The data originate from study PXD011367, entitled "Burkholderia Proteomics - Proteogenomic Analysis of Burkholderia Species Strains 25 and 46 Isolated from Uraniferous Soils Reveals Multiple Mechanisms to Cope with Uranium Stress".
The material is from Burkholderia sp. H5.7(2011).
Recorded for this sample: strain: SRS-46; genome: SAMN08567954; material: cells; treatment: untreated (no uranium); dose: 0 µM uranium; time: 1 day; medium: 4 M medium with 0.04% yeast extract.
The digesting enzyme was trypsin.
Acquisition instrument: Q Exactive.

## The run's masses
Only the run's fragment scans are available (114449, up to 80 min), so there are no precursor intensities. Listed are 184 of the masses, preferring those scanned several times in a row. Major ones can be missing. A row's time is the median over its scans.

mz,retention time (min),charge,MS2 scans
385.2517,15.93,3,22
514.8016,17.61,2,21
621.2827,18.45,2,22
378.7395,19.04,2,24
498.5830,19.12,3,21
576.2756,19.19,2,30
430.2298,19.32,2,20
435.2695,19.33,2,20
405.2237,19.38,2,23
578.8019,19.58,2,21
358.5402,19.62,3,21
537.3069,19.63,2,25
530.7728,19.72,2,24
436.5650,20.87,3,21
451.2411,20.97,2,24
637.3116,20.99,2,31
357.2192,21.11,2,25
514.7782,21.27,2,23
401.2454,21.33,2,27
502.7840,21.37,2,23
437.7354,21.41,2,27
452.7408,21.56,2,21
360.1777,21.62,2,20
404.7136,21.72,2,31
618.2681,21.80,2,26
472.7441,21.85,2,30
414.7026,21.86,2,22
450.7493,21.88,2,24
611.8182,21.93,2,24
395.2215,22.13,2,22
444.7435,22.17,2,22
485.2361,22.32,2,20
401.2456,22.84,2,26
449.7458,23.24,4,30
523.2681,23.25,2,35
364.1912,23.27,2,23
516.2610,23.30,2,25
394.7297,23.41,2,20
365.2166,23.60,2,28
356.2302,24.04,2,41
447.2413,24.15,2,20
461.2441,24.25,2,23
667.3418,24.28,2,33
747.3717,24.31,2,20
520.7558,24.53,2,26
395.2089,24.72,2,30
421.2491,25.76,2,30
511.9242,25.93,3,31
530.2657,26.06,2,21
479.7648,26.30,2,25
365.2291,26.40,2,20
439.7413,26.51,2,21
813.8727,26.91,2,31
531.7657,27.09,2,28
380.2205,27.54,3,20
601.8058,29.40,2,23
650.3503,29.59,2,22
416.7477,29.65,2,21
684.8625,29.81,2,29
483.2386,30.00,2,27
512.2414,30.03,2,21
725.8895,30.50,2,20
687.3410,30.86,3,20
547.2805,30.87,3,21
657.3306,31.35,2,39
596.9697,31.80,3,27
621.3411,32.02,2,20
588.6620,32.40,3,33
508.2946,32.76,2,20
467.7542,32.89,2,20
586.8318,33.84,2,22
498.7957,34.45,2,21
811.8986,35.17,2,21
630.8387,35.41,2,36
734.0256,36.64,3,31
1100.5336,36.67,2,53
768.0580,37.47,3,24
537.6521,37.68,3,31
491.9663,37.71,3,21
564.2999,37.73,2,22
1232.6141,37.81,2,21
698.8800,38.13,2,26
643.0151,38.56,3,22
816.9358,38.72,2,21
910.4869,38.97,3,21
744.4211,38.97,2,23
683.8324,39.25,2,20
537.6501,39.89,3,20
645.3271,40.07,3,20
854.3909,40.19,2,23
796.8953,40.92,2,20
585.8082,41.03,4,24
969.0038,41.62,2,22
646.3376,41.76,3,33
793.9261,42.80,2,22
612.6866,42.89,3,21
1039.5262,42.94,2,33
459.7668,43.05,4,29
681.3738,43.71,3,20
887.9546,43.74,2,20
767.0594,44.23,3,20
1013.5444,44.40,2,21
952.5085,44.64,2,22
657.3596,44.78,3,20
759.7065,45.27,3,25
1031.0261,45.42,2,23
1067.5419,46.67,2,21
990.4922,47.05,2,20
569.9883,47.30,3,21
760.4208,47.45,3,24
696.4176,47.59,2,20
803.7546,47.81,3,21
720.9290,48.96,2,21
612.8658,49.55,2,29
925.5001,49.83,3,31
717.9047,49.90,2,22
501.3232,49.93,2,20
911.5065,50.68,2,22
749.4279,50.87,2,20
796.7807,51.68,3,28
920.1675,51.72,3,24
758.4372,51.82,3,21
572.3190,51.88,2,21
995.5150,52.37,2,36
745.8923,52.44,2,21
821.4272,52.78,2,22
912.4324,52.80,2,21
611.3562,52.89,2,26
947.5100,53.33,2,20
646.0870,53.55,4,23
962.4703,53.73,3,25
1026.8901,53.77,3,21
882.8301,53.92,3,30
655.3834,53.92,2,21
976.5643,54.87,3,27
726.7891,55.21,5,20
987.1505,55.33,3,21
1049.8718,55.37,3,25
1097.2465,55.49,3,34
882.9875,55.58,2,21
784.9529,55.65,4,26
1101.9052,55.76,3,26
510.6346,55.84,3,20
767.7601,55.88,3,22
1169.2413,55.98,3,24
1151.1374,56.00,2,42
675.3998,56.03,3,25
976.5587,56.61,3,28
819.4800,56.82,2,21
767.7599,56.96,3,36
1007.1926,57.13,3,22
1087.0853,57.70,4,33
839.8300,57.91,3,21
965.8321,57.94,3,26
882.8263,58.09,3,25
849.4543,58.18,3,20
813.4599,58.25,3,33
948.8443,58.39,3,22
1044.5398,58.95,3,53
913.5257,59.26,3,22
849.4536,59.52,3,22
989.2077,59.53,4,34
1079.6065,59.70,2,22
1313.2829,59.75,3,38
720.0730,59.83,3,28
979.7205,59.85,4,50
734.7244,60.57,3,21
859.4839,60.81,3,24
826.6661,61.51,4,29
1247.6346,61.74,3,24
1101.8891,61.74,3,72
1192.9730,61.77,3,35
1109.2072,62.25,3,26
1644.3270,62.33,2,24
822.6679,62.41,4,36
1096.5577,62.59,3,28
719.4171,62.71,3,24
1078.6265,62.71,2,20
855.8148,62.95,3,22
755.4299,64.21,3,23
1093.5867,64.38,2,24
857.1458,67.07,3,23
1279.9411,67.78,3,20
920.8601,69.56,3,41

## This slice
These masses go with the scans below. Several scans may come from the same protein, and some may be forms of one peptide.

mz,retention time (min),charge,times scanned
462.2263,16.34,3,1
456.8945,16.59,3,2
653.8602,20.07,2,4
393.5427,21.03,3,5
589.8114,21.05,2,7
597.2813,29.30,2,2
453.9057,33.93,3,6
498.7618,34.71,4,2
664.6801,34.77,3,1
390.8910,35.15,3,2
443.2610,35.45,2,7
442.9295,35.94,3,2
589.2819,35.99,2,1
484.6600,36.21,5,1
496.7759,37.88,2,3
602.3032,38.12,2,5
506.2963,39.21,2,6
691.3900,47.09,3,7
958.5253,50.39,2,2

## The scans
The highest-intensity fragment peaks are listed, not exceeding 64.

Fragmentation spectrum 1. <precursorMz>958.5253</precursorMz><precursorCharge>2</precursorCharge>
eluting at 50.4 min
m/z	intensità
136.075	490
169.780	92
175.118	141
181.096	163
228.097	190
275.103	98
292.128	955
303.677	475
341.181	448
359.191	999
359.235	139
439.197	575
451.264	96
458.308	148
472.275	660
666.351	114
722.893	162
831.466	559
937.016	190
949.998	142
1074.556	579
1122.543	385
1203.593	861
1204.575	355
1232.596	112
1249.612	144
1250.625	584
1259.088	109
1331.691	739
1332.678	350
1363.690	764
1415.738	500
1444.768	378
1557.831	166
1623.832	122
Best match: (carb)-TTILLKENEPFEVAIR (85%) / another sequence or form (15%)
From: 30S ribosomal protein S21 (rpsU, Q8VRF1, Burkholderia cepacia)
Labelled peaks: 175.12: y1 | 228.10: b2-18 | 341.18: b3-18 | 359.19: b3 | 359.24: y3 | 458.31: y4 | 472.28: b4 | 666.35: y11^2 | 722.89: y12^2 | 831.47: y7 | 950.00: precursor-17^2 | 1074.56: y9 | 1203.59: y10 | 1331.69: y11 | 1444.77: y12 | 1557.83: b13

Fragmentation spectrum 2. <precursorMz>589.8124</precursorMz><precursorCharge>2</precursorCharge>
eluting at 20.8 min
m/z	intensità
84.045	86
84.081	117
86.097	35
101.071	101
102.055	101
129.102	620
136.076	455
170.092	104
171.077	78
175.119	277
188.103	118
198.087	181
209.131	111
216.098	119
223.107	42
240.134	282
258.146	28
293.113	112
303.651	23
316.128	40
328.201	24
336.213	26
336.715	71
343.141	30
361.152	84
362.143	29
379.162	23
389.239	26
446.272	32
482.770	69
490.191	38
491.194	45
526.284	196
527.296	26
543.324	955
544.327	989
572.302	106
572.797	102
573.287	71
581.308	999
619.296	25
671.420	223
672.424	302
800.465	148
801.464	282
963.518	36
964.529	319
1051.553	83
Best match: QSYEKPTAVR (99%)
From: 30S ribosomal protein S21 (rpsU, Q8VRF1, Burkholderia cepacia)
Labelled peaks: 84.05: immonium E-18 | 84.08: immonium K-17 | 101.07: a1 | 102.06: immonium E | 136.08: immonium Y | 175.12: y1 | 188.10: a2 | 198.09: b2-18 | 216.10: b2 | 240.13: int(EK-18) | 258.15: int(EK) | 293.11: int(YE) | 328.20: y3-17 | 336.21: y6^2 | 361.15: b3-18 | 379.16: b3 | 446.27: y4 | 490.19: b4-18 | 543.32: y5 | 671.42: y6 | 800.47: y7 | 963.52: y8

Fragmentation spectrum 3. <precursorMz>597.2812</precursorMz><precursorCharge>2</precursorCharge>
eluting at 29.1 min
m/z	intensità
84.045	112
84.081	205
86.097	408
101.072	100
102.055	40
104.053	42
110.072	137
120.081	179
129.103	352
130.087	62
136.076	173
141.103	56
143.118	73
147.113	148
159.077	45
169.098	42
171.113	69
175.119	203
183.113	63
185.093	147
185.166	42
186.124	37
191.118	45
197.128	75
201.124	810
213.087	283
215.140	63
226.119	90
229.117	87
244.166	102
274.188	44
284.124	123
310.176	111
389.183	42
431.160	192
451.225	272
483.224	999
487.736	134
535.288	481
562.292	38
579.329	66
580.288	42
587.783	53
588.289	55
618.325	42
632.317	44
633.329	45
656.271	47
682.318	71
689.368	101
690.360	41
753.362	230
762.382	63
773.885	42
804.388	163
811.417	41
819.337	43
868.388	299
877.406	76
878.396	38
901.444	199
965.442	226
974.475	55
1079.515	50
Best match: DLPDAM(ox)PQYK (99%)
From: NADH-quinone oxidoreductase subunit D (nuoD, A0A102L5Y5, Burkholderia ubonensis)
Labelled peaks: 84.05: immonium Q-17 | 84.08: immonium K-17 | 86.10: immonium L/I | 101.07: immonium Q | 104.05: immonium M | 129.10: y1-18 | 130.09: y1-17 | 136.08: immonium Y | 147.11: y1 | 185.09: int(PD-28) | 201.12: a2 | 213.09: int(PD) | 226.12: int(PQ) | 229.12: b2 | 284.12: int(PDA) | 310.18: y2 | 389.18: int(PQY) | 431.16: int(PDAM(ox)) | 451.23: y8-64^2 | 483.22: y8^2 | 535.29: y4 | 618.33: y5-64 | 656.27: int(PDAM(ox)PQ) | 682.32: y5 | 753.36: y6 | 804.39: y7-64 | 868.39: y7 | 901.44: y8-64 | 965.44: y8

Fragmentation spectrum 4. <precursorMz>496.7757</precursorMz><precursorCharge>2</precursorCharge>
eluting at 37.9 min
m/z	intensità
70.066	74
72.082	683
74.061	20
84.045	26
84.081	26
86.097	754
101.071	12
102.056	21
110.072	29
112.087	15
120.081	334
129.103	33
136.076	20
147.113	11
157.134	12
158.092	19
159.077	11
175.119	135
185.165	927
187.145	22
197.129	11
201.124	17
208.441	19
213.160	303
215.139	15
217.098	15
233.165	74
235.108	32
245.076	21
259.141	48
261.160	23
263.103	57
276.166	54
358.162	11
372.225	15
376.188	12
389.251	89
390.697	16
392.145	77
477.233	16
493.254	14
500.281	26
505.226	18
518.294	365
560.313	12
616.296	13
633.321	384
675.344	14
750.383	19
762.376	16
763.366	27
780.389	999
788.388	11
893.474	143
Best match: VLFDEITR (99%)
From: NADH-quinone oxidoreductase subunit D (nuoD, A0A102L5Y5, Burkholderia ubonensis)
Labelled peaks: 72.08: immonium V | 74.06: immonium T | 84.05: immonium E-18 | 86.10: immonium L/I | 102.06: immonium E | 112.09: immonium R-17 | 120.08: immonium F | 158.09: y1-17 | 175.12: y1 | 185.17: a2 | 187.15: int(IT-28) | 197.13: int(IT-18) | 213.16: b2 | 215.14: int(IT) | 233.17: int(LF-28) | 235.11: int(FD-28) | 245.08: int(DE) | 259.14: y2-17 | 261.16: int(LF) | 263.10: int(FD) | 276.17: y2 | 358.16: int(DEI) | 372.23: y3-17 | 376.19: int(LFD) | 389.25: y3 | 390.70: y6^2 | 392.15: int(FDE) | 500.28: y4-18 | 505.23: int(LFDE) | 518.29: y4 | 616.30: y5-17 | 633.32: y5 | 762.38: y6-18 | 763.37: y6-17 | 780.39: y6 | 893.47: y7

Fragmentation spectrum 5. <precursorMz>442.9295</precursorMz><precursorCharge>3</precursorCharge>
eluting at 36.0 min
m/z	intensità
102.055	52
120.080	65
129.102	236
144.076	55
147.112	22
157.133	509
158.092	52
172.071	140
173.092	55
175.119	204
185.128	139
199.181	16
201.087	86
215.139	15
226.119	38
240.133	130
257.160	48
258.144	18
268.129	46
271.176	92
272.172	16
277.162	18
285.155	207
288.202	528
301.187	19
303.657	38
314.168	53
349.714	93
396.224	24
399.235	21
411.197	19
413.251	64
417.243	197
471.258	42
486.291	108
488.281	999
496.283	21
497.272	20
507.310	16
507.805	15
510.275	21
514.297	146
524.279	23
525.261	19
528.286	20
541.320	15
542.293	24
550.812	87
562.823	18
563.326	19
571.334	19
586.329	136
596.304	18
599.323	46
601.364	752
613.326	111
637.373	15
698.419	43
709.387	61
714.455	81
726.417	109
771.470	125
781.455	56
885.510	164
Best match: AIEKNGLIAELR (99%)
From: 30S ribosomal protein S21 (rpsU, Q8VRF1, Burkholderia cepacia)
Labelled peaks: 102.06: immonium E | 144.08: int(NG-28) | 157.13: a2 | 158.09: y1-17 | 172.07: int(NG) | 173.09: int(AE-28) | 175.12: y1 | 185.13: b2 | 201.09: int(AE) | 240.13: int(EK-18) | 258.14: int(EK) | 271.18: y2-17 | 285.16: int(NGL) | 288.20: y2 | 301.19: y5^2 | 314.17: b3 | 399.24: y3-18 | 413.25: int(KNGL) | 417.24: y3 | 471.26: y4-17 | 488.28: y4 | 507.31: y9^2 | 562.82: y10-18^2 | 563.33: y10-18^2 13C | 596.30: b6-17 | 601.36: y5 | 613.33: b6 | 698.42: a7 | 709.39: b7-17 | 714.46: y6 | 726.42: b7 | 771.47: y7 | 885.51: y8

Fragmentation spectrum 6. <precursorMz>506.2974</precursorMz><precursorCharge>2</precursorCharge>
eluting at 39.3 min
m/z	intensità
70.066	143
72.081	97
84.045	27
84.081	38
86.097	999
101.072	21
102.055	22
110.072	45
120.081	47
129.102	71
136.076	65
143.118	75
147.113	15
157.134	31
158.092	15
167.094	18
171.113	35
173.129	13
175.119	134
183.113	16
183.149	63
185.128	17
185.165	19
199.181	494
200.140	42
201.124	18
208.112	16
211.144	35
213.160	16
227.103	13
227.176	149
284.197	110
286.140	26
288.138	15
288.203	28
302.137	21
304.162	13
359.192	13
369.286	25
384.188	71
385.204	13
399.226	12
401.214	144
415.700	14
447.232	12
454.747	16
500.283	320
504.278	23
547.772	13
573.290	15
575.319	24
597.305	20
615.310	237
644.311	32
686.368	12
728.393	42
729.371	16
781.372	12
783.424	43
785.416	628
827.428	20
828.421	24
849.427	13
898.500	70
Best match: LLGIDVPER (99%)
From: NADH-quinone oxidoreductase subunit D (nuoD, A0A102L5Y5, Burkholderia ubonensis)
Labelled peaks: 70.07: immonium P | 72.08: immonium V | 84.05: immonium E-18 | 86.10: immonium L/I | 102.06: immonium E | 143.12: int(LG-28) | 158.09: y1-17 | 171.11: int(LG) | 175.12: y1 | 199.18: a2 | 227.10: int(PE) | 227.18: b2 | 284.20: b3 | 286.14: int(GID) | 304.16: y2 | 384.19: y3-17 | 399.23: int(LGID) | 401.21: y3 | 500.28: y4 | 597.31: y5-18 | 615.31: y5 | 728.39: y6 | 785.42: y7 | 898.50: y8

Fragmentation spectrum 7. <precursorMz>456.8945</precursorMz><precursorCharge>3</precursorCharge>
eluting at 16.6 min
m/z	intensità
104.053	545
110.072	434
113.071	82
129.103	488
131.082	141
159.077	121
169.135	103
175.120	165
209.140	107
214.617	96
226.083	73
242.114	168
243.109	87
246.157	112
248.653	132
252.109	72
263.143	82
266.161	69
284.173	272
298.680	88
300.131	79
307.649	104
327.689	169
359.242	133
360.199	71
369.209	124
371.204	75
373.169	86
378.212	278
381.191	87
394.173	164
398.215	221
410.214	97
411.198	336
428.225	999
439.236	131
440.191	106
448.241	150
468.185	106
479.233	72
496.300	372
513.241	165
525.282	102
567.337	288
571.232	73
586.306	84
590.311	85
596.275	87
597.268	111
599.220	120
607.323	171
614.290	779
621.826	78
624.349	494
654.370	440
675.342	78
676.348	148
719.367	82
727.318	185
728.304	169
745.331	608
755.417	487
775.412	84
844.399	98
Best match: KNQGPVMTDNHK (99%)
From: a variant or close relative of NADH-quinone oxidoreductase subunit D (nuoD, A0A102L5Y5, Burkholderia ubonensis)
Labelled peaks: 104.05: immonium M | 110.07: immonium H | 113.07: b2-18^2 | 129.10: y1-18 | 214.62: b4^2 | 243.11: int(NQ) | 252.11: int(NH) | 263.14: b5^2 | 266.16: y2-18 | 284.17: y2 | 300.13: int(NQG) | 307.65: y5^2 | 371.20: b3 | 373.17: y6^2 | 381.19: y3-17 | 398.22: y3 | 410.21: b4-18 | 411.20: b4-17 | 428.23: b4 | 468.19: int(TDNH) | 513.24: y4 | 525.28: b5 | 596.28: y5-18 | 597.27: y5-17 | 607.32: b6-17 | 614.29: y5 | 624.35: b6 | 727.32: y6-18 | 728.30: y6-17 | 745.33: y6 | 844.40: y7
Likely interfering peptide: GTTSAHLAR [z=2] - 159.08: b2 | 175.12: y1 | 246.16: y2 | 359.24: y3 | 496.30: y4 | 567.34: y5 | 654.37: y6 | 755.42: y7

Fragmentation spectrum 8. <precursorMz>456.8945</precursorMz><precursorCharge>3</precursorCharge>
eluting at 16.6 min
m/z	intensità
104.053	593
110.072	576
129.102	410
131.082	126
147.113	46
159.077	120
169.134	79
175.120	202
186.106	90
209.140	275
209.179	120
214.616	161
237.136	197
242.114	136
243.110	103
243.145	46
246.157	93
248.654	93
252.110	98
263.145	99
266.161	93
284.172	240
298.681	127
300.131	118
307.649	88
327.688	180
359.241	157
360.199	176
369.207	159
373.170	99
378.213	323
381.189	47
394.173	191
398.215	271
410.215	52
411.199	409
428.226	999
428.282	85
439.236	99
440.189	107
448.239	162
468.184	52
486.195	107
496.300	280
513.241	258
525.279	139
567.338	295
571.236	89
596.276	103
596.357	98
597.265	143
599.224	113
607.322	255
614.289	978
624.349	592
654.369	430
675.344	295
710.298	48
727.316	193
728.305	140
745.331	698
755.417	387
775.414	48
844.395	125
Same precursor as scan 7 and at about the same time. Shared peaks include scan 7's y2, y3, y4, y5, y5^2, y6, y6^2 and y7.
Best match: KNQGPVMTDNHK (99%)
From: a variant or close relative of NADH-quinone oxidoreductase subunit D (nuoD, A0A102L5Y5, Burkholderia ubonensis)
Labelled peaks: 104.05: immonium M | 110.07: immonium H | 129.10: y1-18 | 147.11: y1 | 186.11: b3^2 | 214.62: b4^2 | 243.11: int(NQ) | 243.15: b2 | 252.11: int(NH) | 263.15: b5^2 | 266.16: y2-18 | 284.17: y2 | 300.13: int(NQG) | 307.65: y5^2 | 373.17: y6^2 | 381.19: y3-17 | 398.22: y3 | 410.22: b4-18 | 411.20: b4-17 | 428.23: b4 | 468.18: int(TDNH) | 513.24: y4 | 525.28: b5 | 596.28: y5-18 | 597.27: y5-17 | 607.32: b6-17 | 614.29: y5 | 624.35: b6 | 727.32: y6-18 | 728.31: y6-17 | 745.33: y6 | 844.40: y7
Likely interfering peptide: GTTSAHLAR [z=2] - 159.08: b2 | 175.12: y1 | 246.16: y2 | 359.24: y3 | 496.30: y4 | 567.34: y5 | 654.37: y6 | 755.42: y7

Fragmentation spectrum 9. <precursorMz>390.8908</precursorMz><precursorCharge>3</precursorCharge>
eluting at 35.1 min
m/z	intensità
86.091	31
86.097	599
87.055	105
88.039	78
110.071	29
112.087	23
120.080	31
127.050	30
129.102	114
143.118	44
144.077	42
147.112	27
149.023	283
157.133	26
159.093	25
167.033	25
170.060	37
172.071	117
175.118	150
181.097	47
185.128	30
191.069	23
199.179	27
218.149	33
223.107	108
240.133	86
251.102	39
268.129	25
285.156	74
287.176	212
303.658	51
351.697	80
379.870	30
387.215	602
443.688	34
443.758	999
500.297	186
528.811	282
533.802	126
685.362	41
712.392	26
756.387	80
Best match: NGLIAELRER (99%)
From: 30S ribosomal protein S21 (rpsU, Q8VRF1, Burkholderia cepacia)
Labelled peaks: 86.10: immonium L/I | 87.06: a1 | 112.09: immonium R-17 | 144.08: a2 | 157.13: int(IA-28) | 172.07: b2 | 175.12: y1 | 185.13: int(IA) | 268.13: b3-17 | 285.16: b3 | 287.18: y4^2 | 351.70: y5^2 | 387.22: y6^2 | 443.76: y7^2 | 500.30: y8^2 | 528.81: y9^2 | 685.36: y5-17

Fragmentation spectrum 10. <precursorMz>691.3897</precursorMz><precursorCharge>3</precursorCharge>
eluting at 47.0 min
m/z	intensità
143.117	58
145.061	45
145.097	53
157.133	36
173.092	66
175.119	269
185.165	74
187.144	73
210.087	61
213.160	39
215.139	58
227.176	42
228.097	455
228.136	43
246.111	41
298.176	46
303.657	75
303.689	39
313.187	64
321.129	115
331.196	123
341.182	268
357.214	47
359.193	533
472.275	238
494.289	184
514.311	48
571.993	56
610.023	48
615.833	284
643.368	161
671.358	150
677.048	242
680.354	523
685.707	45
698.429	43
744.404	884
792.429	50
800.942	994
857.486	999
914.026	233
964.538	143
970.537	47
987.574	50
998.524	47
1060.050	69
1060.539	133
Compared with scan 1, the neutral mass is about 156.11 Da heavier. Recurring here: scan 1's b3, b4 and y1. Moved by the same mass, divided by the ion's charge: scan 1's y7 to 987.57 (y8 here), y11^2 to 744.40 (y12^2 here), y12^2 to 800.94 (y13^2 here).
Best match: (carb)-TTILLKENEPFEVAIRR (90%)
From: 30S ribosomal protein S21 (rpsU, Q8VRF1, Burkholderia cepacia)
Labelled peaks: 145.06: b1 | 175.12: y1 | 187.14: int(TI-28) | 215.14: int(TI) | 227.18: int(IL) | 228.10: b2-18 | 246.11: b2 | 331.20: a3 | 341.18: b3-18 | 359.19: b3 | 472.28: b4 | 494.29: y8^2 | 571.99: y14^3 | 615.83: y10^2 | 643.37: y16^3 | 671.36: y11-18^2 | 680.35: y11^2 | 685.71: precursor-17^3 | 744.40: y12^2 | 792.43: y13-17^2 | 800.94: y13^2 | 857.49: y14^2 | 914.03: y15^2 | 970.54: y8-17 | 987.57: y8

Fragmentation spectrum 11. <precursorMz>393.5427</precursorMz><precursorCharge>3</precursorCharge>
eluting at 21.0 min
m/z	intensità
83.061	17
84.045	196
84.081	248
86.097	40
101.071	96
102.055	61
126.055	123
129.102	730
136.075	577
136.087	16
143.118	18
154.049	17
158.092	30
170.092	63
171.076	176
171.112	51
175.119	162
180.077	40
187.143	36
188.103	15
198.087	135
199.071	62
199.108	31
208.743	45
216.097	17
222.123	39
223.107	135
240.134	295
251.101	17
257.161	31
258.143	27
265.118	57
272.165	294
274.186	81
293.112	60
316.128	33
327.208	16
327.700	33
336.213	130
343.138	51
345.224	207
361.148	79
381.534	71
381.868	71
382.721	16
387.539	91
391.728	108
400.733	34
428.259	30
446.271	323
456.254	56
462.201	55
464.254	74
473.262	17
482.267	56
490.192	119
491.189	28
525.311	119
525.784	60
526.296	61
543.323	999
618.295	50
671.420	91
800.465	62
The same neutral mass as scan 2, at another charge and at about the same time. Recurring here: scan 2's b2, y1, y4, y5, y6, y6^2 and y7.
Best match: QSYEKPTAVR (99%)
From: 30S ribosomal protein S21 (rpsU, Q8VRF1, Burkholderia cepacia)
Labelled peaks: 84.05: immonium E-18 | 84.08: immonium K-17 | 101.07: a1 | 102.06: immonium E | 136.08: immonium Y | 143.12: int(AV-28) | 158.09: y1-17 | 171.11: int(AV) | 175.12: y1 | 188.10: a2 | 198.09: b2-18 | 199.07: b2-17 | 199.11: int(PT) | 216.10: b2 | 223.11: int(SY-28) | 240.13: int(EK-18) | 251.10: int(SY) | 257.16: y2-17 | 258.14: int(EK) | 265.12: int(YE-28) | 272.17: y5^2 | 274.19: y2 | 293.11: int(YE) | 327.21: y6-18^2 | 327.70: y6-17^2 | 336.21: y6^2 | 345.22: y3 | 361.15: b3-18 | 387.54: precursor-18^3 | 391.73: y7-18^2 | 400.73: y7^2 | 428.26: y4-18 | 446.27: y4 | 473.26: y8-18^2 | 482.27: y8^2 | 490.19: b4-18 | 525.31: y5-18 | 525.78: y9^2 | 526.30: y5-17 | 543.32: y5 | 671.42: y6 | 800.47: y7

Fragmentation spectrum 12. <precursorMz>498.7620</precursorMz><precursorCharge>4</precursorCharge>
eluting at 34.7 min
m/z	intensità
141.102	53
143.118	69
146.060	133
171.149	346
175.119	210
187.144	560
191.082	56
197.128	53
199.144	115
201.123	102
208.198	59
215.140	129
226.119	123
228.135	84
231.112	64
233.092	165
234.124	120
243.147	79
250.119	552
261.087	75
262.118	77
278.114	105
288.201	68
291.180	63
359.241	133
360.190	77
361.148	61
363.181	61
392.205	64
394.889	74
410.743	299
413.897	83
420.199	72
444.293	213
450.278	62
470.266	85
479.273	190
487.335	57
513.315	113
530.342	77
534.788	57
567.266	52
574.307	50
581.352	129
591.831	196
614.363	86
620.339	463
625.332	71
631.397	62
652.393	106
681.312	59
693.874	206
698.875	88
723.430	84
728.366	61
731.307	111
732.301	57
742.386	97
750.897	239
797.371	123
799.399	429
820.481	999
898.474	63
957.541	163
Best match: NYTLNFGPQHPAAHGVLR (99%)
From: NADH-quinone oxidoreductase subunit D (nuoD, A0A102L5Y5, Burkholderia ubonensis)
Labelled peaks: 175.12: y1 | 187.14: int(TL-28) | 197.13: int(TL-18) | 215.14: int(TL) | 226.12: int(PQ) | 228.14: int(LN) | 234.12: int(NF-28) | 250.12: a2 | 261.09: b2-17 | 262.12: int(NF) | 278.11: b2 | 288.20: y2 | 291.18: y5^2 | 361.15: b3-18 | 363.18: int(PQH) | 394.89: y11^3 | 410.74: y8^2 | 413.90: y12^3 | 420.20: int(GPQH) | 444.29: y4 | 479.27: y9^2 | 534.79: y10-17^2 | 581.35: y5 | 591.83: y11^2 | 620.34: y12^2 | 652.39: y6 | 693.87: y13^2 | 723.43: y7 | 742.39: y14-17^2 | 750.90: y14^2 | 820.48: y8 | 957.54: y9

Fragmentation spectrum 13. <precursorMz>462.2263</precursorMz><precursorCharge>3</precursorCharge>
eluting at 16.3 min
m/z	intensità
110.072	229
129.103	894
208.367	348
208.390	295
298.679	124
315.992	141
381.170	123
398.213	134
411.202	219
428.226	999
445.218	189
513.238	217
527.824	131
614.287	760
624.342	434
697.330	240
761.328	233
Compared with scan 7, this peptide measures about 16.00 Da heavier. The peaks in common include scan 7's b4, b6, y3, y4 and y5. Shifted by that mass, divided by the ion's charge: scan 7's y6 to 761.33, y6^2 to 381.17.
Best match: KNQGPVM(ox)TDNHK (90%)
From: a variant or close relative of NADH-quinone oxidoreductase subunit D (nuoD, A0A102L5Y5, Burkholderia ubonensis)
Labelled peaks: 110.07: immonium H | 129.10: y1-18 | 381.17: y6^2 | 398.21: y3 | 411.20: b4-17 | 428.23: b4 | 513.24: y4 | 614.29: y5 | 624.34: b6 | 761.33: y6

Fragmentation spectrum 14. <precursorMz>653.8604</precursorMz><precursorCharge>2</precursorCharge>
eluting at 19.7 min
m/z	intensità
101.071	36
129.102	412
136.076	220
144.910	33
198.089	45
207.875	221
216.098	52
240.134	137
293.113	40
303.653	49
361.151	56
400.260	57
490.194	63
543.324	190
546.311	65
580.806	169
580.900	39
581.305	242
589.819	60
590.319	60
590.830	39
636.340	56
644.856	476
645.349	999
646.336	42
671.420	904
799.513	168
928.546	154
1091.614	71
Against scan 2, the neutral mass is about 128.10 Da heavier. Shared peaks include scan 2's b2. Shifted by that mass, divided by the ion's charge: that scan's y5 to 671.42 (y6 here), y6 to 799.51 (y7 here), y6^2 to 400.26 (y7^2 here), y7 to 928.55 (y8 here), y8 to 1091.61 (y9 here).
Best match: QSYEKPTAVRK (99%)
From: 30S ribosomal protein S21 (rpsU, Q8VRF1, Burkholderia cepacia)
Labelled peaks: 101.07: a1 | 129.10: y1-18 | 136.08: immonium Y | 198.09: b2-18 | 216.10: b2 | 293.11: int(YE) | 361.15: b3-18 | 400.26: y7^2 | 490.19: b4-18 | 546.31: y9^2 | 580.81: b10^2 | 581.31: b10^2 13C | 589.82: y10^2 | 590.32: y10^2 13C | 644.86: precursor-18^2 | 645.35: precursor-17^2 | 671.42: y6 | 799.51: y7 | 928.55: y8 | 1091.61: y9

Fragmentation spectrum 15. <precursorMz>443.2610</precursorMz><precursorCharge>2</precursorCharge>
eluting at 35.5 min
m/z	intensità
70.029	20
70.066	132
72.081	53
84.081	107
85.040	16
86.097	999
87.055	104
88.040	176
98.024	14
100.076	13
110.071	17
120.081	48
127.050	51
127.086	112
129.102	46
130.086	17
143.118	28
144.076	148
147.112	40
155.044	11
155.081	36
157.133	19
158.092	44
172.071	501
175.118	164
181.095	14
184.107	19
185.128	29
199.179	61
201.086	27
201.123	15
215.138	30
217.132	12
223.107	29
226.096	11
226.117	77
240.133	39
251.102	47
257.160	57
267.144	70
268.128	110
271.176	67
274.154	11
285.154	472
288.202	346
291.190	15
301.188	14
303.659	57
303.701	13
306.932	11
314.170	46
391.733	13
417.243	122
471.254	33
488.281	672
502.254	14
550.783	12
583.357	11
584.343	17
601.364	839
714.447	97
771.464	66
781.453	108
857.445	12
Relative to scan 9, this peptide measures about 285.14 Da lighter. The peaks in common include that scan's b2, b3 and y1. Moved by the same mass, divided by the ion's charge: that scan's y7^2 to 301.19 (y5^2 here).
Best match: NGLIAELR (99%)
From: 30S ribosomal protein S21 (rpsU, Q8VRF1, Burkholderia cepacia)
Labelled peaks: 86.10: immonium L/I | 87.06: a1 | 144.08: a2 | 155.04: b2-17 | 157.13: int(IA-28) | 158.09: y1-17 | 172.07: b2 | 175.12: y1 | 185.13: int(IA) | 201.09: int(AE) | 257.16: a3 | 267.14: b3-18 | 268.13: b3-17 | 271.18: y2-17 | 285.15: b3 | 288.20: y2 | 301.19: y5^2 | 314.17: int(IAE) | 417.24: y3 | 471.25: y4-17 | 488.28: y4 | 583.36: y5-18 | 584.34: y5-17 | 601.36: y5 | 714.45: y6 | 771.46: y7

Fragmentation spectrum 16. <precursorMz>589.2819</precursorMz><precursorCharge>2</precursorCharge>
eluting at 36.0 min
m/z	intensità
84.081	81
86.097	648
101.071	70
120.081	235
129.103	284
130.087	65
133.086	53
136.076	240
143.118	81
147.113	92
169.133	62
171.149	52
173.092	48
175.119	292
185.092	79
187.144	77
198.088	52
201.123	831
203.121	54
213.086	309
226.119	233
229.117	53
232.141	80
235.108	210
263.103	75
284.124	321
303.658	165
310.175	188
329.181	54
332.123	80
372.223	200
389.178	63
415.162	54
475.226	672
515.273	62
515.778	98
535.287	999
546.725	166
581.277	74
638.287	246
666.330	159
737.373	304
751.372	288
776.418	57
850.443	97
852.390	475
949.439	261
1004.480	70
Compared with scan 3, this peptide measures about 16.00 Da lighter. Shared peaks include scan 3's b2, y1, y2 and y4. Moved by the same mass, divided by the ion's charge: that scan's y5 to 666.33, y6 to 737.37, y7 to 852.39, y8 to 949.44, y8^2 to 475.23.
Best match: DLPDAMPQYK (99%)
From: NADH-quinone oxidoreductase subunit D (nuoD, A0A102L5Y5, Burkholderia ubonensis)
Labelled peaks: 84.08: immonium K-17 | 86.10: immonium L/I | 101.07: immonium Q | 129.10: y1-18 | 130.09: y1-17 | 136.08: immonium Y | 147.11: y1 | 185.09: int(PD-28) | 201.12: a2 | 213.09: int(PD) | 226.12: int(PQ) | 229.12: b2 | 284.12: int(PDA) | 310.18: y2 | 415.16: int(PDAM) | 475.23: y8^2 | 535.29: y4 | 666.33: y5 | 737.37: y6 | 852.39: y7 | 949.44: y8

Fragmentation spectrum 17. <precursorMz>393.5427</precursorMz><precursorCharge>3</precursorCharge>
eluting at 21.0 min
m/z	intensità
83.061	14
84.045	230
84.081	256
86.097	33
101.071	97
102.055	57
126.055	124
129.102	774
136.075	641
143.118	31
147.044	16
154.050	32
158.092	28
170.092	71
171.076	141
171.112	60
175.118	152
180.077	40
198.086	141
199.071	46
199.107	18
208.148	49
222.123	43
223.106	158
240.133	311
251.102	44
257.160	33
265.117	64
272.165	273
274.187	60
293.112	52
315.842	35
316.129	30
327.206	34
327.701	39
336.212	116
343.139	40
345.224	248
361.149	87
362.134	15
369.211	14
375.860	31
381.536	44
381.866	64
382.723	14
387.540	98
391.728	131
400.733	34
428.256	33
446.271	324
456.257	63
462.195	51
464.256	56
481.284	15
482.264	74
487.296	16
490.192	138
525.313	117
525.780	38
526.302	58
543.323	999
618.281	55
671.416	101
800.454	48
The same precursor as scan 11 and at about the same time. The peaks in common include that scan's y5, y5^2, y6, y6^2, y7, y7^2, y8^2 and y9^2.
Best match: QSYEKPTAVR (99%)
From: 30S ribosomal protein S21 (rpsU, Q8VRF1, Burkholderia cepacia)
Labelled peaks: 84.05: immonium E-18 | 84.08: immonium K-17 | 101.07: a1 | 102.06: immonium E | 136.08: immonium Y | 143.12: int(AV-28) | 158.09: y1-17 | 171.11: int(AV) | 175.12: y1 | 198.09: b2-18 | 199.07: b2-17 | 199.11: int(PT) | 223.11: int(SY-28) | 251.10: int(SY) | 257.16: y2-17 | 265.12: int(YE-28) | 272.17: y5^2 | 274.19: y2 | 293.11: int(YE) | 327.21: y6-18^2 | 327.70: y6-17^2 | 336.21: y6^2 | 345.22: y3 | 361.15: b3-18 | 362.13: b3-17 | 369.21: int(PTAV) | 387.54: precursor-18^3 | 391.73: y7-18^2 | 400.73: y7^2 | 428.26: y4-18 | 446.27: y4 | 482.26: y8^2 | 490.19: b4-18 | 525.31: y5-18 | 525.78: y9^2 | 526.30: y5-17 | 543.32: y5 | 618.28: b5-18 | 671.42: y6 | 800.45: y7

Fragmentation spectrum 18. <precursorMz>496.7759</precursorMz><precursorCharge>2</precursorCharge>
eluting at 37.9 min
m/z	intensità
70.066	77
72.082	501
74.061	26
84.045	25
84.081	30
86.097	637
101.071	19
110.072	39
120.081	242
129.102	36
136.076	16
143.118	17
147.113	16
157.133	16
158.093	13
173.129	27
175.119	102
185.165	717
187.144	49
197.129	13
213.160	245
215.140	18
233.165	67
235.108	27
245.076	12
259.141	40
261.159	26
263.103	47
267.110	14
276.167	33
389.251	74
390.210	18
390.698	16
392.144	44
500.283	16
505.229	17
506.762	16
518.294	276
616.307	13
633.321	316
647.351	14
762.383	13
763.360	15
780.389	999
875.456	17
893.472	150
Same precursor as scan 4 and at about the same time. The peaks in common include that scan's y1, y2, y3, y4, y5, y6, y6^2 and y7.
Best match: VLFDEITR (99%)
From: NADH-quinone oxidoreductase subunit D (nuoD, A0A102L5Y5, Burkholderia ubonensis)
Labelled peaks: 72.08: immonium V | 74.06: immonium T | 84.05: immonium E-18 | 86.10: immonium L/I | 120.08: immonium F | 158.09: y1-17 | 175.12: y1 | 185.17: a2 | 187.14: int(IT-28) | 197.13: int(IT-18) | 213.16: b2 | 215.14: int(IT) | 233.17: int(LF-28) | 235.11: int(FD-28) | 245.08: int(DE) | 259.14: y2-17 | 261.16: int(LF) | 263.10: int(FD) | 276.17: y2 | 389.25: y3 | 390.70: y6^2 | 392.14: int(FDE) | 500.28: y4-18 | 505.23: int(LFDE) | 518.29: y4 | 633.32: y5 | 762.38: y6-18 | 763.36: y6-17 | 780.39: y6 | 875.46: y7-18 | 893.47: y7

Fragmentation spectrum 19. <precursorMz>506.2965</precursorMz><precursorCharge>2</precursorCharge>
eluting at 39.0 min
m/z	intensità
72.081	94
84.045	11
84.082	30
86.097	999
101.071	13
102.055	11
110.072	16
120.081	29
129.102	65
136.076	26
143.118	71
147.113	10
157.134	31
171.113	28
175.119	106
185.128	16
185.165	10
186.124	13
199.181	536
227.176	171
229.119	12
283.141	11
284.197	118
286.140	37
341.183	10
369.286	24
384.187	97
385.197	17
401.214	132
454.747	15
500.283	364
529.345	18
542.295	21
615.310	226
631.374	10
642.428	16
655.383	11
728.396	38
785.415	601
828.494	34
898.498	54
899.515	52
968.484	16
Same precursor as scan 6 and at about the same time. Recurring here: scan 6's b3, y1, y3, y4, y5, y6, y7 and y8.
Best match: LLGIDVPER (99%)
From: NADH-quinone oxidoreductase subunit D (nuoD, A0A102L5Y5, Burkholderia ubonensis)
Labelled peaks: 72.08: immonium V | 84.05: immonium E-18 | 86.10: immonium L/I | 102.06: immonium E | 143.12: int(LG-28) | 171.11: int(LG) | 175.12: y1 | 199.18: a2 | 227.18: b2 | 229.12: int(ID) | 284.20: b3 | 286.14: int(GID) | 384.19: y3-17 | 401.21: y3 | 500.28: y4 | 615.31: y5 | 728.40: y6 | 785.42: y7 | 898.50: y8

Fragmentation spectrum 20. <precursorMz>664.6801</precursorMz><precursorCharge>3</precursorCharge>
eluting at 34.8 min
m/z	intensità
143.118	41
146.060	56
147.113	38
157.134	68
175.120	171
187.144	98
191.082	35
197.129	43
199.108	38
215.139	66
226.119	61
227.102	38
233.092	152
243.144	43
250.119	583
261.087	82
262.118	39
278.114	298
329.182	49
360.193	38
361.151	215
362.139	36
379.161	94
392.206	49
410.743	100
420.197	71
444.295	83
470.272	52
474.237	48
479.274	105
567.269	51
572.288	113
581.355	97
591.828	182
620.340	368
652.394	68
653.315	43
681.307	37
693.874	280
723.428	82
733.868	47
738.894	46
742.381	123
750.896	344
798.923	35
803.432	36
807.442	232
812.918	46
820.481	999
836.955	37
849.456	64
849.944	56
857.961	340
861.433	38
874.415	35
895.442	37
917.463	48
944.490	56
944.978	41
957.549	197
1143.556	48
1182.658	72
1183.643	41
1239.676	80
Same neutral mass as scan 12, at another charge and at about the same time. The peaks in common include scan 12's y8, y8^2, y9, y9^2, y11^2, y12^2, y13^2 and y14^2.
Best match: NYTLNFGPQHPAAHGVLR (99%)
From: NADH-quinone oxidoreductase subunit D (nuoD, A0A102L5Y5, Burkholderia ubonensis)
Labelled peaks: 175.12: y1 | 187.14: int(TL-28) | 197.13: int(TL-18) | 215.14: int(TL) | 226.12: int(PQ) | 250.12: a2 | 261.09: b2-17 | 262.12: int(NF) | 278.11: b2 | 329.18: int(TLN) | 361.15: b3-18 | 362.14: b3-17 | 379.16: b3 | 410.74: y8^2 | 444.30: y4 | 474.24: b4-18 | 479.27: y9^2 | 581.36: y5 | 591.83: y11^2 | 620.34: y12^2 | 652.39: y6 | 693.87: y13^2 | 723.43: y7 | 742.38: y14-17^2 | 750.90: y14^2 | 798.92: y15-17^2 | 807.44: y15^2 | 820.48: y8 | 849.46: y16-17^2 | 857.96: y16^2 | 957.55: y9 | 1182.66: y11 | 1239.68: y12

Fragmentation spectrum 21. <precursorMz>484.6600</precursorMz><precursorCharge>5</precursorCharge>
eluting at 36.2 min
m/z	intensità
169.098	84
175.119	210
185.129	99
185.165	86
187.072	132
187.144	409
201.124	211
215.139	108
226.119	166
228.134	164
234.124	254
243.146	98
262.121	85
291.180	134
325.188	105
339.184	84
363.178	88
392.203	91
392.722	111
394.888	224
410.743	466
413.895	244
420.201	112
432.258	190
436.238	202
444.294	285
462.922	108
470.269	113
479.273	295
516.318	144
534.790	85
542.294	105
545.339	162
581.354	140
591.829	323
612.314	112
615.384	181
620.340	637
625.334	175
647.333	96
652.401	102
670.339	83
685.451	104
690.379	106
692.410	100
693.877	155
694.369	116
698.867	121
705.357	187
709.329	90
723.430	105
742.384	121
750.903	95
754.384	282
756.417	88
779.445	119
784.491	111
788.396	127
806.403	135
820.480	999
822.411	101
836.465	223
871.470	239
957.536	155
Against scan 12, this peptide measures about 427.24 Da heavier. Shared peaks include scan 12's y9, y9^2, y11^2, y11^3, y12^2, y12^3, y13^2 and y14^2. Moved by the same mass: that scan's b2 to 705.36 (b6 here).
Best match: ADIKNYTLNFGPQHPAAHGVLR (99%)
From: NADH-quinone oxidoreductase subunit D (nuoD, A0A102L5Y5, Burkholderia ubonensis)
Labelled peaks: 169.10: int(PA) | 175.12: y1 | 187.07: b2 | 187.14: int(TL-28) | 215.14: int(TL) | 226.12: int(PQ) | 228.13: int(LN) | 234.12: int(NF-28) | 243.15: int(KN) | 262.12: int(NF) | 291.18: y5^2 | 363.18: int(PQH) | 394.89: y11^3 | 410.74: y8^2 | 413.90: y12^3 | 420.20: int(GPQH) | 444.29: y4 | 462.92: y13^3 | 479.27: y9^2 | 534.79: y10-17^2 | 542.29: b5 | 581.35: y5 | 591.83: y11^2 | 620.34: y12^2 | 693.88: y13^2 | 705.36: b6 | 723.43: y7 | 742.38: y14-17^2 | 750.90: y14^2 | 788.40: b7-18 | 806.40: b7 | 820.48: y8 | 957.54: y9
Likely interfering peptide: MGSFLSVAR [z=2] - 432.26: y4 | 545.34: y5 | 692.41: y6 | 779.45: y7 | 836.47: y8

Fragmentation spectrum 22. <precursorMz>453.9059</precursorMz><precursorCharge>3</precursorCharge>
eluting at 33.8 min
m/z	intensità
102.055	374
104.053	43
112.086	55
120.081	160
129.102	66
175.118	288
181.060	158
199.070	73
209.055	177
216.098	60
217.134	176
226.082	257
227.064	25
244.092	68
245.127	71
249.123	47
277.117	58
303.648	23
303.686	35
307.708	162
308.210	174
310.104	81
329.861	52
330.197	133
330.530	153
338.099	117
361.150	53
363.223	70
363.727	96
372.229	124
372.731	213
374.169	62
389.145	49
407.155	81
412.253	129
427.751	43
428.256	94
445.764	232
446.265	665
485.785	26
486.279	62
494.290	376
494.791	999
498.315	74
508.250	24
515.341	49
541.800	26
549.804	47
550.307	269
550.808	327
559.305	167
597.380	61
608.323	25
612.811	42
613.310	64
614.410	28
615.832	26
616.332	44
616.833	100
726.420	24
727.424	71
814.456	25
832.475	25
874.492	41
Relative to scan 10, the neutral mass is about 712.45 Da lighter. The peaks in common include scan 10's y1, y8^2 and y10^2.
Best match: ENEPFEVAIRR (99%)
From: 30S ribosomal protein S21 (rpsU, Q8VRF1, Burkholderia cepacia)
Labelled peaks: 102.06: a1 | 112.09: immonium R-17 | 120.08: immonium F | 175.12: y1 | 216.10: a2 | 226.08: b2-18 | 227.06: b2-17 | 244.09: b2 | 307.71: y5^2 | 329.86: y8^3 | 363.22: y6-18^2 | 372.23: y6^2 | 374.17: int(EPF) | 445.76: y7^2 | 494.29: y8^2 | 498.32: y4-17 | 515.34: y4 | 549.80: y9-18^2 | 597.38: y5-17 | 614.41: y5 | 615.83: y10^2 | 726.42: y6-17

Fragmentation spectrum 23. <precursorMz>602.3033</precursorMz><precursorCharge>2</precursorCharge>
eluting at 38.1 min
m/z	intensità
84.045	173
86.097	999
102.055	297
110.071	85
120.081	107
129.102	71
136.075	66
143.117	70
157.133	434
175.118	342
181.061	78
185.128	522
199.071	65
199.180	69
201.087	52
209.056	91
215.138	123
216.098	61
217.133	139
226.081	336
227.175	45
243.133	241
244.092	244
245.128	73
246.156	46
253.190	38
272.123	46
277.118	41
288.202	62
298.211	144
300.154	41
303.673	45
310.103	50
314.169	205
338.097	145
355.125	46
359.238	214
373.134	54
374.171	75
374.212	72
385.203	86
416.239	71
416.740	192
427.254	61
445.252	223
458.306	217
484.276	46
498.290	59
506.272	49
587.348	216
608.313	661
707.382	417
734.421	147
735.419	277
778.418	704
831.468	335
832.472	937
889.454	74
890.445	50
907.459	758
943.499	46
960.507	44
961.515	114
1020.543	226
Against scan 22, this peptide measures about 156.10 Da lighter. Recurring here: that scan's b2 and y1. Moved by the same mass, divided by the ion's charge: scan 22's y4 to 359.24 (y3 here), y5 to 458.31 (y4 here), y8^2 to 416.24 (y7^2 here).
Best match: ENEPFEVAIR (99%)
From: 30S ribosomal protein S21 (rpsU, Q8VRF1, Burkholderia cepacia)
Labelled peaks: 84.05: immonium E-18 | 86.10: immonium L/I | 102.06: a1 | 120.08: immonium F | 175.12: y1 | 216.10: a2 | 226.08: b2-18 | 244.09: b2 | 288.20: y2 | 300.15: int(EVA) | 355.13: b3-18 | 359.24: y3 | 373.13: b3 | 374.17: int(EPF) | 416.24: y7^2 | 458.31: y4 | 587.35: y5 | 734.42: y6 | 831.47: y7 | 960.51: y8

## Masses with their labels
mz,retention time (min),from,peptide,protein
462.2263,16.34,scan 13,KNQGPVM(ox)TDNHK,a variant or close relative of nuoD
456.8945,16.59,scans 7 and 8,KNQGPVMTDNHK,a variant or close relative of nuoD
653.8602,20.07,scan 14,QSYEKPTAVRK,rpsU
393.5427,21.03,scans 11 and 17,QSYEKPTAVR,rpsU
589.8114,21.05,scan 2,QSYEKPTAVR,rpsU
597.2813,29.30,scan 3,DLPDAM(ox)PQYK,nuoD
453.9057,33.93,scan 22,ENEPFEVAIRR,rpsU
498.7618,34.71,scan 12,NYTLNFGPQHPAAHGVLR,nuoD
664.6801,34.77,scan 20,NYTLNFGPQHPAAHGVLR,nuoD
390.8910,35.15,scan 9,NGLIAELRER,rpsU
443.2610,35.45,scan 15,NGLIAELR,rpsU
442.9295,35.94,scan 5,AIEKNGLIAELR,rpsU
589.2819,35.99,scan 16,DLPDAMPQYK,nuoD
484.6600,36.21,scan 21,ADIKNYTLNFGPQHPAAHGVLR,nuoD
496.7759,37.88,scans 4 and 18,VLFDEITR,nuoD
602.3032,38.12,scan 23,ENEPFEVAIR,rpsU
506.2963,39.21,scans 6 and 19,LLGIDVPER,nuoD
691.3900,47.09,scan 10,(carb)-TTILLKENEPFEVAIRR,rpsU
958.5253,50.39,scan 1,(carb)-TTILLKENEPFEVAIR,rpsU

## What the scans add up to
- Scans 1, 2, 5, 9, 10, 11, 14, 15, 17, 22 and 23: 9 peptides of 30S ribosomal protein S21 (rpsU, Q8VRF1, Burkholderia cepacia). These scans cover residues 2-18 and 22-46 of its 70 residues.
- Scans 3, 4, 6, 7, 8, 12, 13, 16, 18, 19, 20 and 21: 6 peptides of NADH-quinone oxidoreductase subunit D (nuoD, A0A102L5Y5, Burkholderia ubonensis) or of its close relatives.